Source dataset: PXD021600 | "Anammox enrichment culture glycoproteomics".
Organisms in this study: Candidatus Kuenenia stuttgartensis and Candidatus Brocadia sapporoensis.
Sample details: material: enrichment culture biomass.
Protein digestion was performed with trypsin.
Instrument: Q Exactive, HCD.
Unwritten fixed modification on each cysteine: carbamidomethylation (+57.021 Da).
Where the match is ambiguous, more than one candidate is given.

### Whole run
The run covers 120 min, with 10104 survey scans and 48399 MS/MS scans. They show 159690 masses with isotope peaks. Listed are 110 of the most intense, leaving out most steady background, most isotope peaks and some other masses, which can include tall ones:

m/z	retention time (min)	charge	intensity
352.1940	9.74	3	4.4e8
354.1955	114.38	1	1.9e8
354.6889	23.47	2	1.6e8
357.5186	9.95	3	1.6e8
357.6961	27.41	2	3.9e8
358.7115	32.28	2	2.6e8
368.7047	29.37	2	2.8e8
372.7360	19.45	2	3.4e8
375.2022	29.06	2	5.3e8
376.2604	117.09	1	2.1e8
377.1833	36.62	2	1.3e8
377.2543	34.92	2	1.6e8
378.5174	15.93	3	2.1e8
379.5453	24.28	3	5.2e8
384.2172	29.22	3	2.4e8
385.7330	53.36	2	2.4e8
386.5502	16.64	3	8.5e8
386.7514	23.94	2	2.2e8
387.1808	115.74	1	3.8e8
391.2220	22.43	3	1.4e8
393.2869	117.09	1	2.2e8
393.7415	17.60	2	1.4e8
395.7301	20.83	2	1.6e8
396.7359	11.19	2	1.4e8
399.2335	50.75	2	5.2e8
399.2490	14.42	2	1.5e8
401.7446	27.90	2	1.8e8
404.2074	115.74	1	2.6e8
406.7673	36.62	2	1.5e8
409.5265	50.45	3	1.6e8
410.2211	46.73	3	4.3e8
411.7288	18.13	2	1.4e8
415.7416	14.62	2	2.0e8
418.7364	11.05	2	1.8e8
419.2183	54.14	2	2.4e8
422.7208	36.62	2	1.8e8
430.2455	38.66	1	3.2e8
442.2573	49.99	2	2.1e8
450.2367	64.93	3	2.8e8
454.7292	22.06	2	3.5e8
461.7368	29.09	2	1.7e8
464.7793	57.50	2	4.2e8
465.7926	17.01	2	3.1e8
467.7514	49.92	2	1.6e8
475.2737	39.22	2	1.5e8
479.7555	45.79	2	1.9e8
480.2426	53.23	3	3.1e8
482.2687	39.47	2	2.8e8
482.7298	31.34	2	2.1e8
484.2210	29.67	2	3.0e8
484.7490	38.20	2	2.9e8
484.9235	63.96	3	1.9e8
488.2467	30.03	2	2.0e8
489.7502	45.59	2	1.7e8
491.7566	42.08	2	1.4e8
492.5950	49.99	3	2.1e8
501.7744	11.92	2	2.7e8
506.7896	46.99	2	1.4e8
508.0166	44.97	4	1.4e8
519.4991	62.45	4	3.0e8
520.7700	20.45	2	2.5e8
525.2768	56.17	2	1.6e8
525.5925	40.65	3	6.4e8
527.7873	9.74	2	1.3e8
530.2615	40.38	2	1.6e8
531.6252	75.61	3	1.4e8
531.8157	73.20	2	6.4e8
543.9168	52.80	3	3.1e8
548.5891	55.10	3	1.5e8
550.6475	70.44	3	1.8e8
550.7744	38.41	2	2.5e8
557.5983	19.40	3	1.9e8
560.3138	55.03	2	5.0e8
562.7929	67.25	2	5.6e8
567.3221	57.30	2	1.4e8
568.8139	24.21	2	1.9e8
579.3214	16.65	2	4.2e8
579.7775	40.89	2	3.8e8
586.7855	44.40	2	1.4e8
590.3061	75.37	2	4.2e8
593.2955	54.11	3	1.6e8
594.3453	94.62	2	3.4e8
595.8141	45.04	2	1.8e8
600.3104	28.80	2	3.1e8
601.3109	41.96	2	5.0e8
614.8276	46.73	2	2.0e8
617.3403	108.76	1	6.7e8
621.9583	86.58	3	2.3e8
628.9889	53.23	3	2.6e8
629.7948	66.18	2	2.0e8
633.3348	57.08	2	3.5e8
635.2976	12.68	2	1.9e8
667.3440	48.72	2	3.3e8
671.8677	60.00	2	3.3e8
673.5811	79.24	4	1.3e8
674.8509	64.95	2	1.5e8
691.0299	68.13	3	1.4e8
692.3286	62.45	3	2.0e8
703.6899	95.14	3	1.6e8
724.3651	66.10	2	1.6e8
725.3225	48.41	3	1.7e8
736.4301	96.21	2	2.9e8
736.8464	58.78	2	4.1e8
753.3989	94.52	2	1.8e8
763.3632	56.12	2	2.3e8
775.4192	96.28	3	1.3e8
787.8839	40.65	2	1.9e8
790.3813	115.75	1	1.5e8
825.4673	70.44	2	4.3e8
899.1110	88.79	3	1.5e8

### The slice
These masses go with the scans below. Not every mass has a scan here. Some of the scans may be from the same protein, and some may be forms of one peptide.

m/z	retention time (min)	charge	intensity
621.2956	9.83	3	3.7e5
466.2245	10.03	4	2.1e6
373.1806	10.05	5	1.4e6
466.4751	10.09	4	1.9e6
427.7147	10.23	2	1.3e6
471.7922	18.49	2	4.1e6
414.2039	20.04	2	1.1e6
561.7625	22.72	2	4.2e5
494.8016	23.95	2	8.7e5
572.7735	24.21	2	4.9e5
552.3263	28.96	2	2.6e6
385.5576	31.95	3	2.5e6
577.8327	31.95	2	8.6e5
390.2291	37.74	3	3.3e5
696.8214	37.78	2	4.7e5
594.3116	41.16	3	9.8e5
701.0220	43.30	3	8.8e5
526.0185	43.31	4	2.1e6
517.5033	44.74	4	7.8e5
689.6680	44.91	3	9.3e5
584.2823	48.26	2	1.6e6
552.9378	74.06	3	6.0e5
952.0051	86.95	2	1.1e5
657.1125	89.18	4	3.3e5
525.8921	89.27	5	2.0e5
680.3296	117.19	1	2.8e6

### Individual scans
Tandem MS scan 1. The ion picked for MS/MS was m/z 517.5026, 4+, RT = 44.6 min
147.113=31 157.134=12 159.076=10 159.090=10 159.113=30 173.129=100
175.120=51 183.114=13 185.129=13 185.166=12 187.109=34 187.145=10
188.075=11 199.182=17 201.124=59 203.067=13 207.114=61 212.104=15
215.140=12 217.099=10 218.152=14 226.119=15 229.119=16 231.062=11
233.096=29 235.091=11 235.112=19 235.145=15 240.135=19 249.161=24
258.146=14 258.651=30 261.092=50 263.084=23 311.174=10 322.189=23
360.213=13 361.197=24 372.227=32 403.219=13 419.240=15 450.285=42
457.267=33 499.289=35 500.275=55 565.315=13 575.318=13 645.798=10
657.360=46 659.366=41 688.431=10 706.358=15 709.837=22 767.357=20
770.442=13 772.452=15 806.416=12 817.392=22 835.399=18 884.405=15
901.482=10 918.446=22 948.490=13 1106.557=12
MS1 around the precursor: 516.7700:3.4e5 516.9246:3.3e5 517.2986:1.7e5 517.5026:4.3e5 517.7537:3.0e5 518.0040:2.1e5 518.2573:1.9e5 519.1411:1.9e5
Peak annotations: 450.285: y(3)+; 187.109: b(2)+; 147.113: y(1)+; 159.113: a(2)+; 817.392: y(6)+; 709.837: y(12)++; 918.446: y(7)+; 767.357: y(13)++; 884.405: y(15)++; 565.315: y(4)+
Candidate sequences:
1. VSISFDGADEKTHDDFRK: very strong
Source protein: Radical SAM core domain-containing protein (nirJ_4, A0A2C9CN84, Kuenenia stuttgartiensis)
Probable co-eluting peptide: IDDVSALEMGNKEK [z=3] - 229.119: b(2)+; 575.318: y(5)+; 706.358: y(6)+; 835.399: y(7)+; 948.490: y(8)+; 1106.557: y(10)+

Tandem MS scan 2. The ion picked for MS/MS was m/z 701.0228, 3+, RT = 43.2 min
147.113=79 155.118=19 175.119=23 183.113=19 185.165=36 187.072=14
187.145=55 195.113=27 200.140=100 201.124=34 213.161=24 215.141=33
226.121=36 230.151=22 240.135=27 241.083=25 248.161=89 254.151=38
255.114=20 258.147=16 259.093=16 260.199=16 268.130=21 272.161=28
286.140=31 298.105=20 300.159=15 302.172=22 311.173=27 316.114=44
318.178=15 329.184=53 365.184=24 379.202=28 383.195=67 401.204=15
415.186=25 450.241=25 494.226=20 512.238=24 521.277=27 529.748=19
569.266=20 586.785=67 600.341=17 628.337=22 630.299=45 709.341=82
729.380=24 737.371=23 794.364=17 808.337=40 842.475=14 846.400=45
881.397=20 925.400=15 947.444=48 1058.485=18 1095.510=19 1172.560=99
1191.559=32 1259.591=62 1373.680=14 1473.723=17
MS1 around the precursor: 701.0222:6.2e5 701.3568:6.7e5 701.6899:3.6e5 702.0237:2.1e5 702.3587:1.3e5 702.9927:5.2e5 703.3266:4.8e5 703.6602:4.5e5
Peak annotations: 200.140: b(2)+; 1172.560: y(11)+; 248.161: y(2)+; 709.341: y(7)+; 147.113: y(1)+; 586.785: y(11)++; 1259.591: y(12)+; 187.145: int IT-CO; 329.184: b(3)+; 947.444: y(9)+; 630.299: y(12)++; 846.400: y(8)+; 316.114: int EEG; 254.151: int GIT-H2O; 226.121: int PQ; 201.124: int IS; 215.141: int IT; 272.161: int GIT; 379.202: y(3)+; 311.173: b(3)-H2O+; 240.135: int KE-H2O; 521.277: y(5)+; 241.083: int EE-H2O; 415.186: y(8)-NH3++; 450.241: y(4)+; 729.380: b(7)+; 737.371: y(14)++; 628.337: b(6)+; 302.172: int TIS; 230.151: y(2)-H2O+; 298.105: int EEG-H2O; 183.113: b(2)-NH3+; 529.748: y(10)-NH3++; 1058.485: y(10)-NH3+; 600.341: a(6)+; 1473.723: y(14)+; 259.093: int EE; 258.147: int KE; 300.159: int EGI; 401.204: int EGIT; 187.072: int EG
Candidate sequences:
1. AKEEGITISPQTHGMAAMTK: very strong
Source protein: Radical SAM core domain-containing protein (nirJ_4, A0A2C9CN84, Kuenenia stuttgartiensis)

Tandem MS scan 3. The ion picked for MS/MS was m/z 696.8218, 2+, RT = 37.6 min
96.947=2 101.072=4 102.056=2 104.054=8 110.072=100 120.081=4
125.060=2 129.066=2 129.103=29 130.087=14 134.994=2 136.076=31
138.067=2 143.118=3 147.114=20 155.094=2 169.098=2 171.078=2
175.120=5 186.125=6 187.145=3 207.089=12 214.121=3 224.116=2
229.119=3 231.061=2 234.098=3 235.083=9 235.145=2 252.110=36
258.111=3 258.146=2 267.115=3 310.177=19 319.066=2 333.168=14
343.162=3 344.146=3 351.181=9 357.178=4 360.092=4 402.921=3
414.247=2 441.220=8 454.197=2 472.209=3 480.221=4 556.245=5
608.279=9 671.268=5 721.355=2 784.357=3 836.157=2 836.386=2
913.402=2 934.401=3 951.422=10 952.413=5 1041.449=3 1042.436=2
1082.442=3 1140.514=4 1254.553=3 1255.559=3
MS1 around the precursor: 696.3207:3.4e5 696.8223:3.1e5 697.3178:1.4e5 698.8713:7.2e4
Peak annotations: 110.072: immonium H; 252.110: b(2)+; 136.076: immonium Y; 129.103: y(1)-H2O+; 147.114: y(1)+; 310.177: y(2)+; 130.087: y(1)-NH3+; 333.168: b(3)-H2O+; 951.422: b(8)+; 235.083: b(2)-NH3+; 608.279: b(5)+; 351.181: b(3)+; 104.054: immonium M; 441.220: y(3)+; 186.125: int NV-CO; 671.268: y(5)+; 556.245: y(4)+; 480.221: b(4)+; 101.072: immonium Q; 1140.514: y(9)+; 357.178: int VEQ; 344.146: int IDD; 214.121: int NV; 1255.559: y(10)+ isotope; 1041.449: y(8)+; 1254.553: y(10)+; 784.357: y(6)+; 229.119: int VE; 472.209: int QIDD; 258.111: int EQ; 934.401: b(8)-NH3+; 234.098: b(2)-H2O+; 1082.442: b(9)+; 343.162: int NVE; 102.056: immonium E; 721.355: b(6)+; 231.061: int DD; 836.386: b(7)+; 224.116: a(2)+
Candidate sequences:
1. HNVEQIDDMYK via the M+1 peak: very strong
Source protein: Radical SAM core domain-containing protein (nirJ_4, A0A2C9CN84, Kuenenia stuttgartiensis)

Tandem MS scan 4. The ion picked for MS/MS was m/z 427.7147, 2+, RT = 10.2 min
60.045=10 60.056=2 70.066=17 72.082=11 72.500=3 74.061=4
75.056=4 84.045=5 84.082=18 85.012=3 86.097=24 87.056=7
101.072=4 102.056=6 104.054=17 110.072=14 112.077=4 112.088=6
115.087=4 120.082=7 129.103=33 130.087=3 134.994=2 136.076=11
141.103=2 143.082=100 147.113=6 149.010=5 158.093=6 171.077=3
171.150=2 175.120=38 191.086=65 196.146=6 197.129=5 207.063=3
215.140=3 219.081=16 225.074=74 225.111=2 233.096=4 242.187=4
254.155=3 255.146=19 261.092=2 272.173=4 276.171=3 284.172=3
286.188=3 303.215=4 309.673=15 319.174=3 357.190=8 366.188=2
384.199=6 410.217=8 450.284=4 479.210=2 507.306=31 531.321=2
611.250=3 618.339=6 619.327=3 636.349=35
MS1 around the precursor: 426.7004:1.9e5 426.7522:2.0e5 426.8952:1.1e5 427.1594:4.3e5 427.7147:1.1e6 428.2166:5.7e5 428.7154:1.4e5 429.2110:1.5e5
Peak annotations: 191.086: a(2)+; 175.120: y(1)+; 636.349: y(5)+; 507.306: y(4)+; 84.082: immonium K-NH3; 104.054: immonium M; 219.081: b(2)+; 309.673: y(5)-H2O++; 60.045: a(1)+; 120.082: immonium F; 618.339: y(5)-H2O+; 102.056: immonium E; 384.199: y(6)++; 112.088: immonium R-NH3; 158.093: y(1)-NH3+; 84.045: immonium E-H2O; 450.284: y(3)+; 303.215: y(2)+; 286.188: y(2)-NH3+; 619.327: y(5)-NH3+; 254.155: y(4)++
Candidate sequences:
1. SMEGFKR: very strong
Source protein: Radical SAM core domain-containing protein (nirJ_4, A0A2C9CN84, Kuenenia stuttgartiensis)

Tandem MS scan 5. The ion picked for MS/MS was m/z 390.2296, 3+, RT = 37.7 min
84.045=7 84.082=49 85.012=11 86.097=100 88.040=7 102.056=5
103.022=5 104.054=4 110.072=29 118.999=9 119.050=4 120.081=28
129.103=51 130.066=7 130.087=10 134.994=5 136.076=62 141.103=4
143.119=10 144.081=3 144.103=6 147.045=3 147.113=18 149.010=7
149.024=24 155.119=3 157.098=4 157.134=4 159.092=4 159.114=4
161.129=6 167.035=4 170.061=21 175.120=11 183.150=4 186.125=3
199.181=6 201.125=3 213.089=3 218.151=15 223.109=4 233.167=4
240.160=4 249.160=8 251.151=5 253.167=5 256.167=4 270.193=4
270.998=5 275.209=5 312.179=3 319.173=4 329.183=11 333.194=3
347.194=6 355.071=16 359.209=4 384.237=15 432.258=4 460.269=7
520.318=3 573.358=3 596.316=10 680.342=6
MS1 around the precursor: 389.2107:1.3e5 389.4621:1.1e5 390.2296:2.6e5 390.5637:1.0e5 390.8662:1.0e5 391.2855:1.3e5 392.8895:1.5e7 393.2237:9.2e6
Peak annotations: 86.097: immonium L/I; 129.103: y(1)-H2O+; 84.082: immonium K-NH3; 147.113: y(1)+; 384.237: b(3)+; 329.183: y(3)-H2O+; 596.316: b(5)+; 130.087: y(1)-NH3+; 88.040: immonium D; 347.194: y(3)+; 253.167: b(2)-NH3+; 270.193: b(2)+; 186.125: y(2)-H2O+; 573.358: y(5)+
Candidate sequences:
1. LRNPDLLE(+14.02)GK: very weak
2. LRNPDLLEGK(+14.02): very weak
Too few site-determining ions to place the modification firmly.
Source protein: Radical SAM core domain-containing protein (nirJ_4, A0A2C9CN84, Kuenenia stuttgartiensis), if the peptide is right

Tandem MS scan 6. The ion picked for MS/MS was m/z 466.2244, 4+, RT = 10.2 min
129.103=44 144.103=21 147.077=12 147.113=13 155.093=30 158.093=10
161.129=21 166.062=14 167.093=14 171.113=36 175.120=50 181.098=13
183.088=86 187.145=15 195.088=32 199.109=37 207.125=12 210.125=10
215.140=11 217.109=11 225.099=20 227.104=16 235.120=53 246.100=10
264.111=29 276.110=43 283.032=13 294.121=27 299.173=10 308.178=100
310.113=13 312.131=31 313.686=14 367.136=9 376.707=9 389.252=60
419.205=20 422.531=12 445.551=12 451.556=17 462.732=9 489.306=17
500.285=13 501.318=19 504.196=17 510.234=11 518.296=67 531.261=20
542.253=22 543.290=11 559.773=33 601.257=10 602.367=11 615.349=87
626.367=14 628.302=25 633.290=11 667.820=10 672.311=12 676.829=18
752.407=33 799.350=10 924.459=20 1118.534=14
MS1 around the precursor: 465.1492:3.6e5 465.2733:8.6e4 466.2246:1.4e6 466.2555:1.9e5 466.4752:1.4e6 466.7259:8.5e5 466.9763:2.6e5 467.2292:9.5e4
Peak annotations: 308.178: y(5)++; 615.349: y(5)+; 518.296: y(4)+; 389.252: y(3)+; 235.120: int HP; 175.120: y(1)+; 199.109: int PT; 171.113: int PT-CO; 559.773: y(10)++; 752.407: y(6)+; 195.088: int HG; 312.131: b(3)+; 294.121: b(3)-H2O+; 628.302: y(11)++; 924.459: y(8)+; 531.261: y(9)++; 225.099: int SH; 419.205: y(11)+++; 676.829: y(12)++; 451.556: y(12)+++; 227.104: int PE; 187.145: int TI-CO; 1118.534: y(10)+; 167.093: int HG-CO; 500.285: y(4)-H2O+; 181.098: int PT-H2O; 310.113: int HGD; 147.077: a(2)+; 207.125: int HP-CO; 215.140: int TI; 510.234: b(5)+; 158.093: y(1)-NH3+; 667.820: y(12)-H2O++; 299.173: y(5)-H2O++; 462.732: y(8)++; 376.707: y(6)++; 367.136: int GHGD
Candidate sequences:
1. SSHPTPHGHGDHPETIR: very strong
Source protein: Radical SAM core domain-containing protein (nirJ_4, A0A2C9CN84, Kuenenia stuttgartiensis)

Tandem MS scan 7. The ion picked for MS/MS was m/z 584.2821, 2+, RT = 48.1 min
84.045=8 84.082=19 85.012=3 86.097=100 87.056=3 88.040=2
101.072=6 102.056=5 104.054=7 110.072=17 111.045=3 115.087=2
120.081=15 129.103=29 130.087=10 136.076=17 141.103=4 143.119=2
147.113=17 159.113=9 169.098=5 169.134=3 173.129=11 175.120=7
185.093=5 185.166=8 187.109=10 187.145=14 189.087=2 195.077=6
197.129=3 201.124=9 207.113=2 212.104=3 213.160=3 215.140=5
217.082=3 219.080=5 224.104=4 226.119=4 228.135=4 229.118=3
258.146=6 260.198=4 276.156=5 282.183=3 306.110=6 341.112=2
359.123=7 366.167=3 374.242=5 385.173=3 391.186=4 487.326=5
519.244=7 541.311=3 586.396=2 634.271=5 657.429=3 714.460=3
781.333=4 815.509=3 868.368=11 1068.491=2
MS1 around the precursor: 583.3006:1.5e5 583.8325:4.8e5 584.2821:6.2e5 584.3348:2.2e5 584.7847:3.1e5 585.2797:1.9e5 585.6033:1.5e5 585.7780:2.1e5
Peak annotations: 86.097: immonium L/I; 129.103: y(1)-H2O+; 84.082: immonium K-NH3; 147.113: y(1)+; 120.081: immonium F; 868.368: y(8)+; 173.129: int SI-CO; 130.087: y(1)-NH3+; 187.109: b(2)+; 159.113: a(2)+; 201.124: int SI; 84.045: immonium E-H2O; 359.123: int DGAD; 519.244: y(5)+; 258.146: y(2)-H2O+; 276.156: y(2)+; 102.056: immonium E; 169.098: b(2)-H2O+; 634.271: y(6)+; 781.333: y(7)+; 391.186: y(3)+; 282.183: b(3)-H2O+; 1068.491: y(10)+; 88.040: immonium D
Candidate sequences:
1. VSISFDGADEK: very strong
Source protein: Radical SAM core domain-containing protein (nirJ_4, A0A2C9CN84, Kuenenia stuttgartiensis)

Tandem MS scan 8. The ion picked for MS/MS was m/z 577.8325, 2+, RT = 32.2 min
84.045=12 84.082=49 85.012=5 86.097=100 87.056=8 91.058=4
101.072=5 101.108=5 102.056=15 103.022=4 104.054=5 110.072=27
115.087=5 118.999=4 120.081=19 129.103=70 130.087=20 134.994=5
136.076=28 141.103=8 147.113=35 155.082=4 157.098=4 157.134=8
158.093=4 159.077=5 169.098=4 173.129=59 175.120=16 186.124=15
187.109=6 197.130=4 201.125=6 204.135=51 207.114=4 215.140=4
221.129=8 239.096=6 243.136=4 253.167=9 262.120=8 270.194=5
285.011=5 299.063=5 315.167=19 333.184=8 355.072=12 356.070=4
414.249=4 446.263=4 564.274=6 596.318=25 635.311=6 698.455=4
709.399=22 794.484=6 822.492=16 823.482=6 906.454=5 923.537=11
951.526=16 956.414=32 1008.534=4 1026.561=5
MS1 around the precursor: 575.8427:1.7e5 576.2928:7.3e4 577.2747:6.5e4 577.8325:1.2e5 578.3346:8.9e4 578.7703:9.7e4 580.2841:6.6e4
Peak annotations: 86.097: immonium L/I; 129.103: y(1)-H2O+; 204.135: y(2)+; 84.082: immonium K-NH3; 147.113: y(1)+; 596.318: b(5)+; 709.399: b(6)+; 130.087: y(1)-NH3+; 315.167: y(3)-H2O+; 822.492: b(7)+; 951.526: b(8)+; 102.056: immonium E; 186.124: y(2)-H2O+; 84.045: immonium E-H2O; 923.537: a(8)+; 253.167: b(2)-NH3+; 87.056: immonium N; 187.109: y(2)-NH3+; 270.194: b(2)+; 101.108: immonium K; 446.263: y(4)+
Candidate sequences:
1. LRNPDLLEGK: very strong
Source protein: Radical SAM core domain-containing protein (nirJ_4, A0A2C9CN84, Kuenenia stuttgartiensis)

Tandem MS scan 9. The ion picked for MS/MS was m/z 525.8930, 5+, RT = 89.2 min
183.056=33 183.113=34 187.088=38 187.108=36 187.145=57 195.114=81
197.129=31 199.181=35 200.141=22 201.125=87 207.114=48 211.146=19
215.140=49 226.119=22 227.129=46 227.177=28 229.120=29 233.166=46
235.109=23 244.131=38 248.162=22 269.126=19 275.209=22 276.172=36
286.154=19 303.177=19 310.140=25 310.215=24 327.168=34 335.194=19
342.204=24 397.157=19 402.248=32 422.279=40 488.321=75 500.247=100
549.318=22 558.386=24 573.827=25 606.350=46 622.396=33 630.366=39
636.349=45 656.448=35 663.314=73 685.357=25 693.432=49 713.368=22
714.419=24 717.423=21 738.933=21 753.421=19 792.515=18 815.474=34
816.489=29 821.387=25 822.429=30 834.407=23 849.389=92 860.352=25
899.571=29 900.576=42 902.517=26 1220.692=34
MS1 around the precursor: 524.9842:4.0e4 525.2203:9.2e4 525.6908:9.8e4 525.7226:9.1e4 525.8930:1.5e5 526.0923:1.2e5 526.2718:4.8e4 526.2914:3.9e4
Peak annotations: 500.247: b(4)+; 849.389: b(6)+; 663.314: b(5)+; 693.432: y(6)+; 422.279: y(3)+; 244.131: int SVG; 1220.692: y(11)+; 622.396: y(5)+; 226.119: int SVG-H2O; 275.209: y(2)+; 738.933: y(14)++; 286.154: b(2)+; 269.126: b(2)-NH3+
Candidate sequences:
1. ERVDYWLSVGAKPTETVASIFKK via the M+1 peak: strong
Source protein: Small ribosomal subunit protein bS16 (RPS16, Q1Q247, Kuenenia stuttgartiensis)

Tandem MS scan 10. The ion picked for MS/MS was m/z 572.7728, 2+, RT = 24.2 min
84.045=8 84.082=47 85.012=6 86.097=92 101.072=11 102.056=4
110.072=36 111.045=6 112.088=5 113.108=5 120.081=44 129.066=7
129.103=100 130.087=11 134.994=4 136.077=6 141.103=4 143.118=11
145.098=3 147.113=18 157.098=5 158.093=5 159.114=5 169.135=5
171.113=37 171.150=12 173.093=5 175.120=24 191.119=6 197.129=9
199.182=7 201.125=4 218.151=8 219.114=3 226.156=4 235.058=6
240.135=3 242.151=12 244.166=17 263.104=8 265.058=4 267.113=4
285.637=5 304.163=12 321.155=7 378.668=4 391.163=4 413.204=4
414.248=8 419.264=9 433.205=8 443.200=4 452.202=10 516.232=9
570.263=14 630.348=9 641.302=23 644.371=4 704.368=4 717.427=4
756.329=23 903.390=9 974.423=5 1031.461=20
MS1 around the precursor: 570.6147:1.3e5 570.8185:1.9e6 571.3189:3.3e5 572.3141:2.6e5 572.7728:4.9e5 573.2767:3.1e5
Peak annotations: 86.097: immonium L/I; 120.081: immonium F; 171.113: b(2)+; 110.072: immonium H; 175.120: y(1)+; 641.302: y(5)+; 756.329: y(6)+; 1031.461: y(9)+; 570.263: y(4)+; 304.163: y(2)+; 242.151: b(3)+; 101.072: int GA-CO; 143.118: a(2)+; 452.202: y(7)++; 516.232: y(9)++; 903.390: y(7)+; 263.104: int FD; 433.205: y(3)+; 84.045: immonium E-H2O; 129.066: int GA; 321.155: y(5)++; 191.119: int AF-CO; 158.093: y(1)-NH3+; 112.088: immonium R-NH3; 378.668: y(6)++; 102.056: immonium E; 391.163: int GAFD; 443.200: y(7)-H2O++; 219.114: int AF
Candidate sequences:
1. IGAFDAHEER: very strong
Source protein: Small ribosomal subunit protein bS16 (RPS16, Q1Q247, Kuenenia stuttgartiensis)

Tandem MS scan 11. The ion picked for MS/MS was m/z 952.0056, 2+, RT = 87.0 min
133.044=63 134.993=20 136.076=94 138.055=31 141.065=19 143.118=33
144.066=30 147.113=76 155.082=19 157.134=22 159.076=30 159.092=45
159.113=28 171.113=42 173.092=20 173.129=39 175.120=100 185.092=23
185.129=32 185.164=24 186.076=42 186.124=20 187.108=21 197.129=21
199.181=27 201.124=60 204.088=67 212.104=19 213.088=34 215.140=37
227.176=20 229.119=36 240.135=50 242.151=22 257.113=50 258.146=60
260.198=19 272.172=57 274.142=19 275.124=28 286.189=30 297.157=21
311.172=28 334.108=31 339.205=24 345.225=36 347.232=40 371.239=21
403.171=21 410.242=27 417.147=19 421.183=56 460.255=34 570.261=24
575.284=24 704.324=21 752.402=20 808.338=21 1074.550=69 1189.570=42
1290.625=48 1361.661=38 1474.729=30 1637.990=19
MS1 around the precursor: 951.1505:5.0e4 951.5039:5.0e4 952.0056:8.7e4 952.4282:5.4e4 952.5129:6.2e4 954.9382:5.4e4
Peak annotations: 175.120: y(1)+; 1074.550: y(10)+; 258.146: b(3)+; 240.135: b(3)-H2O+; 1290.625: y(12)+; 1189.570: y(11)+; 171.113: b(2)+; 1361.661: y(13)+; 345.225: y(3)+; 460.255: y(4)+; 143.118: a(2)+; 1474.729: y(14)+; 410.242: b(5)-H2O+; 339.205: b(4)-H2O+; 575.284: y(5)+; 704.324: y(6)+
Candidate sequences:
1. GLSVALATN(+0.98)GTLVEDDVAR via the M+1 peak: strong
Source protein: Radical SAM core domain-containing protein (nirJ_4, A0A2C9CN84, Kuenenia stuttgartiensis)

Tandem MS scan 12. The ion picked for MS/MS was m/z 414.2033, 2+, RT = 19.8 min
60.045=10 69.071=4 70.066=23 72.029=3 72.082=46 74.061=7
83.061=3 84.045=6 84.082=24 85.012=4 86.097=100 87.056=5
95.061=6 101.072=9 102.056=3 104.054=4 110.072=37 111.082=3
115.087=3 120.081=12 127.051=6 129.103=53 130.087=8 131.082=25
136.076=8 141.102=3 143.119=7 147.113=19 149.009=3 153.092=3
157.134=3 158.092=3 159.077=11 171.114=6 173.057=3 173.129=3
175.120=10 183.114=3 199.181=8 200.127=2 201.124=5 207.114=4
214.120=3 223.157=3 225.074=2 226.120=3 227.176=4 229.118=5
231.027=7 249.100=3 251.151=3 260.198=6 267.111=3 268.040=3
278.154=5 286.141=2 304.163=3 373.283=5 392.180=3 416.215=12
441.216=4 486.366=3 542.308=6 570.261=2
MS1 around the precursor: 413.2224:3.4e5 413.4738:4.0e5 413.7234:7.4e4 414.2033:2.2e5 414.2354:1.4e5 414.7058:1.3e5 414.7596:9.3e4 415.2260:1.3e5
Peak annotations: 129.103: y(1)-H2O+; 72.082: immonium V; 131.082: a(2)+; 84.082: immonium K-NH3; 147.113: y(1)+; 159.077: b(2)+; 60.045: a(1)+; 130.087: y(1)-NH3+; 136.076: immonium Y; 84.045: immonium E-H2O; 278.154: y(2)+; 441.216: y(3)+; 104.054: immonium M; 392.180: int VEY; 102.056: immonium E; 570.261: y(4)+
Candidate sequences:
1. SAVEYMK: very strong
Source protein: Radical SAM core domain-containing protein (nirJ_4, A0A2C9CN84, Kuenenia stuttgartiensis)

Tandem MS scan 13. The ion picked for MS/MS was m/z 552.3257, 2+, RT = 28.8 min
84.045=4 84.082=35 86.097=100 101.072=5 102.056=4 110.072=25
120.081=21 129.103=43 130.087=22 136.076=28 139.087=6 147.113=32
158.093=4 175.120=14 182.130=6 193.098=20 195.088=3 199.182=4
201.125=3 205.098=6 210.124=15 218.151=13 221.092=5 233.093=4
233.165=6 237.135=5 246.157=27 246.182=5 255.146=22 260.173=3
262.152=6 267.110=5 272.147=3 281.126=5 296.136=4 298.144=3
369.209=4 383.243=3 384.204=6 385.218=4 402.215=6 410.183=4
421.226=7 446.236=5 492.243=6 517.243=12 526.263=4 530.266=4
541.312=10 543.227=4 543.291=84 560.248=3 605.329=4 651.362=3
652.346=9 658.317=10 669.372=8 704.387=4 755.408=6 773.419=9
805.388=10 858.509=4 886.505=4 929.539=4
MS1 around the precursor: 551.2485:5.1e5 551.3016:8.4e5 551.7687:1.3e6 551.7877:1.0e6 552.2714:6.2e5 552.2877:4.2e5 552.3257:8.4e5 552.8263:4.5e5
Peak annotations: 86.097: immonium L/I; 129.103: y(1)-H2O+; 84.082: immonium K-NH3; 147.113: y(1)+; 130.087: y(1)-NH3+; 218.151: y(2)+; 773.419: b(7)+; 755.408: b(7)-H2O+; 858.509: a(8)+; 886.505: b(8)+; 385.218: b(3)+; 929.539: y(9)-H2O+; 201.125: y(2)-NH3+
Candidate sequences:
1. RLDVSTTLAK: strong
Source protein: Radical SAM core domain-containing protein (nirJ_4, A0A2C9CN84, Kuenenia stuttgartiensis)

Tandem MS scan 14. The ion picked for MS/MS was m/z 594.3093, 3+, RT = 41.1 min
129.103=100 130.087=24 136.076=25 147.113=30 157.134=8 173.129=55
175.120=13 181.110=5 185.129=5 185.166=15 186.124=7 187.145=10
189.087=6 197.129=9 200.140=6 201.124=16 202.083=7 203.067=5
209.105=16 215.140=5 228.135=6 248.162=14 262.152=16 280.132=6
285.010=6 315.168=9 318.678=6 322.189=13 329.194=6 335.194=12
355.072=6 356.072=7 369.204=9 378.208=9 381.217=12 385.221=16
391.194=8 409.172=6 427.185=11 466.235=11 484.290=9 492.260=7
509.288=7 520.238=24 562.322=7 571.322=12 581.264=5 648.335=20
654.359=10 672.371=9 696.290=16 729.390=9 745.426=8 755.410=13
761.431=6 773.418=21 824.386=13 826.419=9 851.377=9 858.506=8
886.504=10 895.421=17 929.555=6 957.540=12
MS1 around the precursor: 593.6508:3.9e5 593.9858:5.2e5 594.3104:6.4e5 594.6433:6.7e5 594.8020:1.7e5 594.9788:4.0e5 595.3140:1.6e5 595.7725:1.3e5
Compared with scan 13, this peptide measures about 677.27 Da heavier. Recurring here: scan 13's b(3)+, b(7)+, b(8)+ and y(1)+. Shifted by that mass: that scan's y(2)+ to 895.421 (y(8)+ here).
Peak annotations: 129.103: y(1)-H2O+; 147.113: y(1)+; 130.087: y(1)-NH3+; 773.418: b(7)+; 895.421: y(8)+; 385.221: b(3)+; 696.290: y(6)+; 248.162: y(2)+; 755.410: b(7)-H2O+; 824.386: y(7)+; 957.540: b(9)+; 335.194: y(3)+; 571.322: b(5)+; 466.235: y(4)+; 654.359: b(6)-H2O+; 886.504: b(8)+; 315.168: int AKD; 672.371: b(6)+; 484.290: b(4)+; 378.208: b(7)-H2O++; 745.426: a(7)+; 858.506: a(8)+; 581.264: y(5)+
Candidate sequences:
1. RLDVSTTLAKDDMSTK: very strong
Source protein: Radical SAM core domain-containing protein (nirJ_4, A0A2C9CN84, Kuenenia stuttgartiensis)

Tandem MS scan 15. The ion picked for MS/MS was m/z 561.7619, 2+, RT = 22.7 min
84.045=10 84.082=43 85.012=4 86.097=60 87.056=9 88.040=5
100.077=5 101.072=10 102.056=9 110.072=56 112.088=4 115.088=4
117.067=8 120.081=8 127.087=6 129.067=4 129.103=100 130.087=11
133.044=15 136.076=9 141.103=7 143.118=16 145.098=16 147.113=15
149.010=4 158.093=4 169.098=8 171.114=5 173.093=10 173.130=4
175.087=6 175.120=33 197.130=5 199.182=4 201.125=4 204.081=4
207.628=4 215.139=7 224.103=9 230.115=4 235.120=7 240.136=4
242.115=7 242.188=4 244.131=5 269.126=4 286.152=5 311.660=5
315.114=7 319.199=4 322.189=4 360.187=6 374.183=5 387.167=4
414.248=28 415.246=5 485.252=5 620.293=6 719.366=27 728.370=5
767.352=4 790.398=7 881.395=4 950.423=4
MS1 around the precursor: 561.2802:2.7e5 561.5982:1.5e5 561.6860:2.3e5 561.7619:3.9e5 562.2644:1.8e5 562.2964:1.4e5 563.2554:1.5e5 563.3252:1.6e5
Peak annotations: 110.072: immonium H; 175.120: y(1)+; 719.366: y(5)+; 145.098: a(2)+; 133.044: immonium C(cam); 173.093: b(2)+; 136.076: immonium Y; 120.081: immonium F; 315.114: b(3)-H2O+; 790.398: y(6)+; 360.187: y(5)++; 311.660: y(4)++; 485.252: y(3)+; 158.093: y(1)-NH3+; 322.189: y(2)+; 112.088: immonium R-NH3
Candidate sequences:
1. ATCAPHYFR: very strong
Source protein: Radical SAM core domain-containing protein (nirJ_4, A0A2C9CN84, Kuenenia stuttgartiensis)

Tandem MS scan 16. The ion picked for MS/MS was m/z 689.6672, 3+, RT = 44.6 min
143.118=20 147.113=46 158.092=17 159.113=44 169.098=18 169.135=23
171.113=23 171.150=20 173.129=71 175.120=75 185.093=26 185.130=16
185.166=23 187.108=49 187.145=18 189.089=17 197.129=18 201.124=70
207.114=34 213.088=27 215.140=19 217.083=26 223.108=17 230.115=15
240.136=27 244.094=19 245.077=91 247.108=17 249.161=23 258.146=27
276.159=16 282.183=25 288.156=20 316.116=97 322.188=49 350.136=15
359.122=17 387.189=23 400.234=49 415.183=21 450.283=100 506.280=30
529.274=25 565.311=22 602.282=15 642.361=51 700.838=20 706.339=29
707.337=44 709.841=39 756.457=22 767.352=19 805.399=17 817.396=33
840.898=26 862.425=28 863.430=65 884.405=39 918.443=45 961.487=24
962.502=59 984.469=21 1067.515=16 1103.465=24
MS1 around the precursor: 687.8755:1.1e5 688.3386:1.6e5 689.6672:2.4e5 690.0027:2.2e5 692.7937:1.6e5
Same neutral mass as scan 1, in a different charge state and at about the same time. Shared peaks include scan 1's y(1)+, y(3)+, y(4)+, y(6)+, y(7)+, y(12)++, y(13)++ and y(15)++.
Peak annotations: 450.283: y(3)+; 187.108: b(2)+; 147.113: y(1)+; 918.443: y(7)+; 159.113: a(2)+; 884.405: y(15)++; 709.841: y(12)++; 817.396: y(6)+; 706.339: b(7)+; 282.183: b(3)-H2O+; 565.311: y(4)+; 984.469: y(17)++; 700.838: y(12)-H2O++; 288.156: int SIS; 767.352: y(13)++; 244.094: int DGA; 169.098: b(2)-H2O+; 359.122: int DGAD; 350.136: int SFD
Candidate sequences:
1. VSISFDGADEKTHDDFRK: very strong
Source protein: Radical SAM core domain-containing protein (nirJ_4, A0A2C9CN84, Kuenenia stuttgartiensis)
Probable co-eluting peptide: DEAVVGVGAGQMSR [z=2] - 175.120: y(1)+; 245.077: b(2)+; 316.116: b(3)+; 415.183: b(4)+; 805.399: y(8)+; 862.425: y(9)+; 961.487: y(10)+

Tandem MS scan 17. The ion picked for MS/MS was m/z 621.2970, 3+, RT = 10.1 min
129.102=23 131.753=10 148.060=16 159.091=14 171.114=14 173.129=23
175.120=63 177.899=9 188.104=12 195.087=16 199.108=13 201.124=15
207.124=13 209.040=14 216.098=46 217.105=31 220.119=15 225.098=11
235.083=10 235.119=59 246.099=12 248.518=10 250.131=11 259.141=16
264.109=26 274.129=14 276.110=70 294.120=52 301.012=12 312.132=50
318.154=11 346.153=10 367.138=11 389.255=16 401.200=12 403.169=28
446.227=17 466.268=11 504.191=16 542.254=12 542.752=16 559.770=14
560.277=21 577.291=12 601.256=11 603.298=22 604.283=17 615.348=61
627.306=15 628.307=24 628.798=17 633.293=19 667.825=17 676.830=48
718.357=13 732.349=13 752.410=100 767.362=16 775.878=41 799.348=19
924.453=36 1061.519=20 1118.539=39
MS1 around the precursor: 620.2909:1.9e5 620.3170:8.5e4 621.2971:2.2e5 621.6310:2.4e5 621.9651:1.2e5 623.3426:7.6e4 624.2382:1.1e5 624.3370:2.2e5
Same neutral mass as scan 6, at another charge and at about the same time. Shared peaks include scan 6's y(3)+, y(5)+, y(6)+, y(8)+, y(10)+, y(10)++, y(11)++ and y(12)++.
Peak annotations: 752.410: y(6)+; 175.120: y(1)+; 615.348: y(5)+; 235.119: int HP; 294.120: b(3)-H2O+; 312.132: b(3)+; 676.830: y(12)++; 775.878: y(14)++; 1118.539: y(10)+; 924.453: y(8)+; 628.307: y(11)++; 1061.519: y(9)+; 667.825: y(12)-H2O++; 767.362: y(14)-NH3++; 389.255: y(3)+; 195.087: int HG; 627.306: int PTPHGH; 171.114: int PT-CO; 559.770: y(10)++; 199.108: int PT; 207.124: int HP-CO; 718.357: y(13)-H2O++; 367.138: int GHGD; 225.098: int SH
Candidate sequences:
1. SSHPTPHGHGDHPETIR: very strong
Source protein: Radical SAM core domain-containing protein (nirJ_4, A0A2C9CN84, Kuenenia stuttgartiensis)

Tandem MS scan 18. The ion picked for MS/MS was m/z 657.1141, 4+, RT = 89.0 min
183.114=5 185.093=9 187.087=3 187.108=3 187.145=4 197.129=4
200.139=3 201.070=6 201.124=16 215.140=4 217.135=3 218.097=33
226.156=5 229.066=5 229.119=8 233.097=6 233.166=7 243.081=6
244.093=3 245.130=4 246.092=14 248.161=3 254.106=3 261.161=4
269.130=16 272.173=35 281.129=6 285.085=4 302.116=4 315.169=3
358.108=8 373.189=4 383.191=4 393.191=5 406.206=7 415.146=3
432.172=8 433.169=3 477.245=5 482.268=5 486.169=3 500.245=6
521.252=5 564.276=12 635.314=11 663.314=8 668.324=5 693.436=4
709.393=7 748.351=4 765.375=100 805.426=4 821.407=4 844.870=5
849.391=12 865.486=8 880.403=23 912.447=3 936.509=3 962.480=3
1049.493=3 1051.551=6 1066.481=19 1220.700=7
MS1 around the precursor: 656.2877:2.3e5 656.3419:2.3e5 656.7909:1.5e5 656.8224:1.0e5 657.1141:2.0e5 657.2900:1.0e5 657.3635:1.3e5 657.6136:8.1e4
Peak annotations: 269.130: b(2)-NH3+; 849.391: b(6)+; 635.314: a(5)+; 663.314: b(5)+; 1220.700: y(11)+; 500.245: b(4)+; 693.436: y(6)+; 962.480: b(7)+; 1049.493: b(8)+
Candidate sequences:
1. ERVDYWLSVGAKPTETVASIFKK via the M+1 peak: moderate
Source protein: Small ribosomal subunit protein bS16 (RPS16, Q1Q247, Kuenenia stuttgartiensis), if the peptide is right

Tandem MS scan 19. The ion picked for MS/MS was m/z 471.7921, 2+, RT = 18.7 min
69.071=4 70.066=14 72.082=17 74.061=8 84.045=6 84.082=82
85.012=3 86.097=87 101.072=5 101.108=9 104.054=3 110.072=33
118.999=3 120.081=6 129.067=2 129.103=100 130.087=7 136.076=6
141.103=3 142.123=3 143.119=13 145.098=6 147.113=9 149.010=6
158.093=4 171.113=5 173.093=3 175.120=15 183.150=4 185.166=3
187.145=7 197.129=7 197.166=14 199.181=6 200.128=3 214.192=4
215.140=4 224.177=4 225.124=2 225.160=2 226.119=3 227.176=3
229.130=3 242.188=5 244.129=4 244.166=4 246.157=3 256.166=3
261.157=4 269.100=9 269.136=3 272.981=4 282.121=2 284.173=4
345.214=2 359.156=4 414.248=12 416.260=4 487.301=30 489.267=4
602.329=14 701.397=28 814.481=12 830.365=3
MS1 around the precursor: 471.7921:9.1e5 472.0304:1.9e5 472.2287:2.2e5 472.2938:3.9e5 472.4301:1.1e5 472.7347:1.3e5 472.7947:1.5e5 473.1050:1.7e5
Peak annotations: 86.097: immonium L/I; 84.082: immonium K-NH3; 487.301: y(5)+; 701.397: y(7)+; 72.082: immonium V; 175.120: y(1)+; 602.329: y(6)+; 814.481: y(8)+; 101.108: a(1)+; 242.188: b(2)+; 224.177: b(2)-H2O+; 416.260: y(4)+; 214.192: a(2)+; 158.093: y(1)-NH3+; 246.157: y(2)+; 229.130: y(2)-NH3+; 225.160: b(2)-NH3+
Candidate sequences:
1. KIVDAGIAR: very strong
Source protein: Radical SAM core domain-containing protein (nirJ_4, A0A2C9CN84, Kuenenia stuttgartiensis)

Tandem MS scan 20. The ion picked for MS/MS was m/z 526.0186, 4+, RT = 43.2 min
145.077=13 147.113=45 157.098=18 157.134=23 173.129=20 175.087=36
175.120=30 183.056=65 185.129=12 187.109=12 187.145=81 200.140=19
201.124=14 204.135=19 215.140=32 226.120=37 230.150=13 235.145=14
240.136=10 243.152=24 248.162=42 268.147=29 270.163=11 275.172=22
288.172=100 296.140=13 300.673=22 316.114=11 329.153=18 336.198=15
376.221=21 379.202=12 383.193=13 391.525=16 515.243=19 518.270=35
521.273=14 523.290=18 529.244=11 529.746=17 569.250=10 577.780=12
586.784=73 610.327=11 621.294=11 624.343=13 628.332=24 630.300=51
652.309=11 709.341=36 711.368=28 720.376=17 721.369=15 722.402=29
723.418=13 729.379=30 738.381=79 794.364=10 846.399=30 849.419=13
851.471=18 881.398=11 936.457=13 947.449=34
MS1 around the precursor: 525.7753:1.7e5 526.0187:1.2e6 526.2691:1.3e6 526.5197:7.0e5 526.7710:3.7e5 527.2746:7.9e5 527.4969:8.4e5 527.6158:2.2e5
The same neutral mass as scan 2, in a different charge state and at about the same time. Recurring here: that scan's y(2)+, y(3)+, y(5)+, y(7)+, y(8)+, y(9)+, y(11)++ and y(12)++.
Peak annotations: 586.784: y(11)++; 630.300: y(12)++; 147.113: y(1)+; 248.162: y(2)+; 709.341: y(7)+; 947.449: y(9)+; 729.379: b(7)+; 846.399: y(8)+; 711.368: b(7)-H2O+; 628.332: b(6)+; 200.140: b(2)+; 515.243: b(5)+; 529.746: y(10)-NH3++; 391.525: y(11)+++; 521.273: y(5)+; 230.150: y(2)-H2O+; 379.202: y(3)+; 577.780: y(11)-H2O++; 610.327: b(6)-H2O+; 621.294: y(12)-H2O++; 316.114: int EEG
Candidate sequences:
1. AKEEGITISPQTHGMAAMTK: very strong
Source protein: Radical SAM core domain-containing protein (nirJ_4, A0A2C9CN84, Kuenenia stuttgartiensis)

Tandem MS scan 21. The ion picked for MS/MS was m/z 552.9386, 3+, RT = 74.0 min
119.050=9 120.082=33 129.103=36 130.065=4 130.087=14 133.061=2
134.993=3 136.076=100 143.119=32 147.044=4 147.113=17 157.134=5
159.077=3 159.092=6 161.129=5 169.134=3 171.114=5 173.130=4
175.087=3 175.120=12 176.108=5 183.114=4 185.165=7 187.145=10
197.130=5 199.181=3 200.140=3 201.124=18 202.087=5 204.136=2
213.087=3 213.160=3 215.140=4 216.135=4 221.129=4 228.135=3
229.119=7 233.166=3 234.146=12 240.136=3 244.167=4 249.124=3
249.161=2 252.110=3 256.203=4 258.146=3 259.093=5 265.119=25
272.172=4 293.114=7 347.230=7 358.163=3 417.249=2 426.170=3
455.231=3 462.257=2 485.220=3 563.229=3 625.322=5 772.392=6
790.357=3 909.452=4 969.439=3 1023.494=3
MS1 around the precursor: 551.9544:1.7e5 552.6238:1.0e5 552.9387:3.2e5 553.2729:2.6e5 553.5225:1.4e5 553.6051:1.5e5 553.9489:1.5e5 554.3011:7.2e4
Peak annotations: 136.076: immonium Y; 129.103: y(1)-H2O+; 120.082: immonium F; 265.119: a(2)+; 201.124: int LS; 147.113: y(1)+; 130.087: y(1)-NH3+; 234.146: y(2)+; 229.119: int EV; 347.230: y(3)+; 185.165: int VL-CO; 293.114: b(2)+; 772.392: y(6)+; 259.093: int EE; 625.322: y(5)+; 183.114: int LS-H2O; 216.135: y(2)-H2O+; 173.130: int LS-CO; 909.452: y(7)+; 252.110: int NH; 228.135: int LN; 358.163: int EEV; 1023.494: y(8)+; 563.229: int HFYD; 455.231: y(7)++; 213.160: int VL; 200.140: int LN-CO; 426.170: int FYD; 462.257: y(4)+
Candidate sequences:
1. YEEVLNHFYDLSK: very strong
Source protein: Radical SAM core domain-containing protein (nirJ_4, A0A2C9CN84, Kuenenia stuttgartiensis)

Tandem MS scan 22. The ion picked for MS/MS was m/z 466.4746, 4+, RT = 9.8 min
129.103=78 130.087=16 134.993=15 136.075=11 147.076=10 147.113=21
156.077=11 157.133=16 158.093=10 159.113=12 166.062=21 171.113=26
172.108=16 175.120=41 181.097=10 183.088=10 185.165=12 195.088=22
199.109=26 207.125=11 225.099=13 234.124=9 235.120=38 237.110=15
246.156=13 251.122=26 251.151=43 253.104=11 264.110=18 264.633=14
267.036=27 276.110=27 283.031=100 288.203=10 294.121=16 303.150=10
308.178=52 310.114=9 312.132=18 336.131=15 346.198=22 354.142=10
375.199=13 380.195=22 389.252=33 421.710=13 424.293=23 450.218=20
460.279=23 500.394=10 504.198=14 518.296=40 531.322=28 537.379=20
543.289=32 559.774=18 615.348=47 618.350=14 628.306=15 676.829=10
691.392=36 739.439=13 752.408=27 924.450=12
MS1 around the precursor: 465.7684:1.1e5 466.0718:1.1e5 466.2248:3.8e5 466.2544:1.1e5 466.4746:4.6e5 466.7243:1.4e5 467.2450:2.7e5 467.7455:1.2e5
Peak annotations: 308.178: y(5)++; 615.348: y(5)+; 175.120: y(1)+; 518.296: y(4)+; 389.252: y(3)+; 752.408: y(6)+; 559.774: y(10)++; 312.132: b(3)+; 294.121: b(3)-H2O+; 628.306: y(11)++; 924.450: y(8)+; 147.076: a(2)+; 288.203: y(2)+; 676.829: y(12)++; 158.093: y(1)-NH3+; 310.114: int HGD
Candidate sequences:
1. SSHPTPHGHGDHPETIR via the M+1 peak: very strong
Source protein: Radical SAM core domain-containing protein (nirJ_4, A0A2C9CN84, Kuenenia stuttgartiensis)

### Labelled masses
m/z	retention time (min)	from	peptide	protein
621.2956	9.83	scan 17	SSHPTPHGHGDHPETIR	Radical SAM core domain-containing protein (A0A2C9CN84)
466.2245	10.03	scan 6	SSHPTPHGHGDHPETIR	Radical SAM core domain-containing protein (A0A2C9CN84)
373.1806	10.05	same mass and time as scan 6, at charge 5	SSHPTPHGHGDHPETIR	Radical SAM core domain-containing protein (A0A2C9CN84)
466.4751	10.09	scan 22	SSHPTPHGHGDHPETIR via the M+1 peak	Radical SAM core domain-containing protein (A0A2C9CN84)
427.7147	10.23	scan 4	SMEGFKR	Radical SAM core domain-containing protein (A0A2C9CN84)
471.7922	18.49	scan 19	KIVDAGIAR	Radical SAM core domain-containing protein (A0A2C9CN84)
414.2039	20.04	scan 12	SAVEYMK	Radical SAM core domain-containing protein (A0A2C9CN84)
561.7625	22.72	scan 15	ATCAPHYFR	Radical SAM core domain-containing protein (A0A2C9CN84)
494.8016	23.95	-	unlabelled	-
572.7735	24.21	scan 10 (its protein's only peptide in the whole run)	IGAFDAHEER	RPS16 (rests on one peptide)
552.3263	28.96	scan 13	RLDVSTTLAK	Radical SAM core domain-containing protein (A0A2C9CN84)
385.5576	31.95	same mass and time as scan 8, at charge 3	LRNPDLLEGK	Radical SAM core domain-containing protein (A0A2C9CN84)
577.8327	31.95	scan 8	LRNPDLLEGK	Radical SAM core domain-containing protein (A0A2C9CN84)
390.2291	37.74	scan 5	LRNPDLLE(+14.02)GK (only a guess)	Radical SAM core domain-containing protein (A0A2C9CN84), if the peptide is right
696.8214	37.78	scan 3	HNVEQIDDMYK via the M+1 peak	Radical SAM core domain-containing protein (A0A2C9CN84)
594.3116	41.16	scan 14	RLDVSTTLAKDDMSTK	Radical SAM core domain-containing protein (A0A2C9CN84)
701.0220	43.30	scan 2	AKEEGITISPQTHGMAAMTK	Radical SAM core domain-containing protein (A0A2C9CN84)
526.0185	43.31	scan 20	AKEEGITISPQTHGMAAMTK	Radical SAM core domain-containing protein (A0A2C9CN84)
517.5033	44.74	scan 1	VSISFDGADEKTHDDFRK	Radical SAM core domain-containing protein (A0A2C9CN84)
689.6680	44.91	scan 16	VSISFDGADEKTHDDFRK	Radical SAM core domain-containing protein (A0A2C9CN84)
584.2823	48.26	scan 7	VSISFDGADEK	Radical SAM core domain-containing protein (A0A2C9CN84)
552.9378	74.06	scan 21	YEEVLNHFYDLSK	Radical SAM core domain-containing protein (A0A2C9CN84)
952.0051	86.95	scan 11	GLSVALATN(+0.98)GTLVEDDVAR via the M+1 peak	Radical SAM core domain-containing protein (A0A2C9CN84)
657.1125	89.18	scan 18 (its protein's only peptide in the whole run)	ERVDYWLSVGAKPTETVASIFKK via the M+1 peak (uncertain)	RPS16, if the peptide is right (rests on one peptide)
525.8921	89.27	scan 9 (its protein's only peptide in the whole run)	ERVDYWLSVGAKPTETVASIFKK via the M+1 peak	RPS16 (rests on one peptide)
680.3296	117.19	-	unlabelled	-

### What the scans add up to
- Scans 1, 2, 3, 4, 6, 7, 8, 11, 12, 13, 14, 15, 16, 17, 19, 20, 21 and 22: 14 peptides of Radical SAM core domain-containing protein (nirJ_4, A0A2C9CN84, Kuenenia stuttgartiensis). These scans cover residues 9-25, 39-45, 71-86, 127-172, 180-186, 203-213, 248-260, 268-276, 282-301 and 349-358 of its 401 residues. Scan 5 may belong here too.
- Scans 9 and 10: 2 peptides of Small ribosomal subunit protein bS16 (RPS16, Q1Q247, Kuenenia stuttgartiensis). These scans cover residues 20-29 and 56-78 of its 85 residues. Scan 18 may belong here too.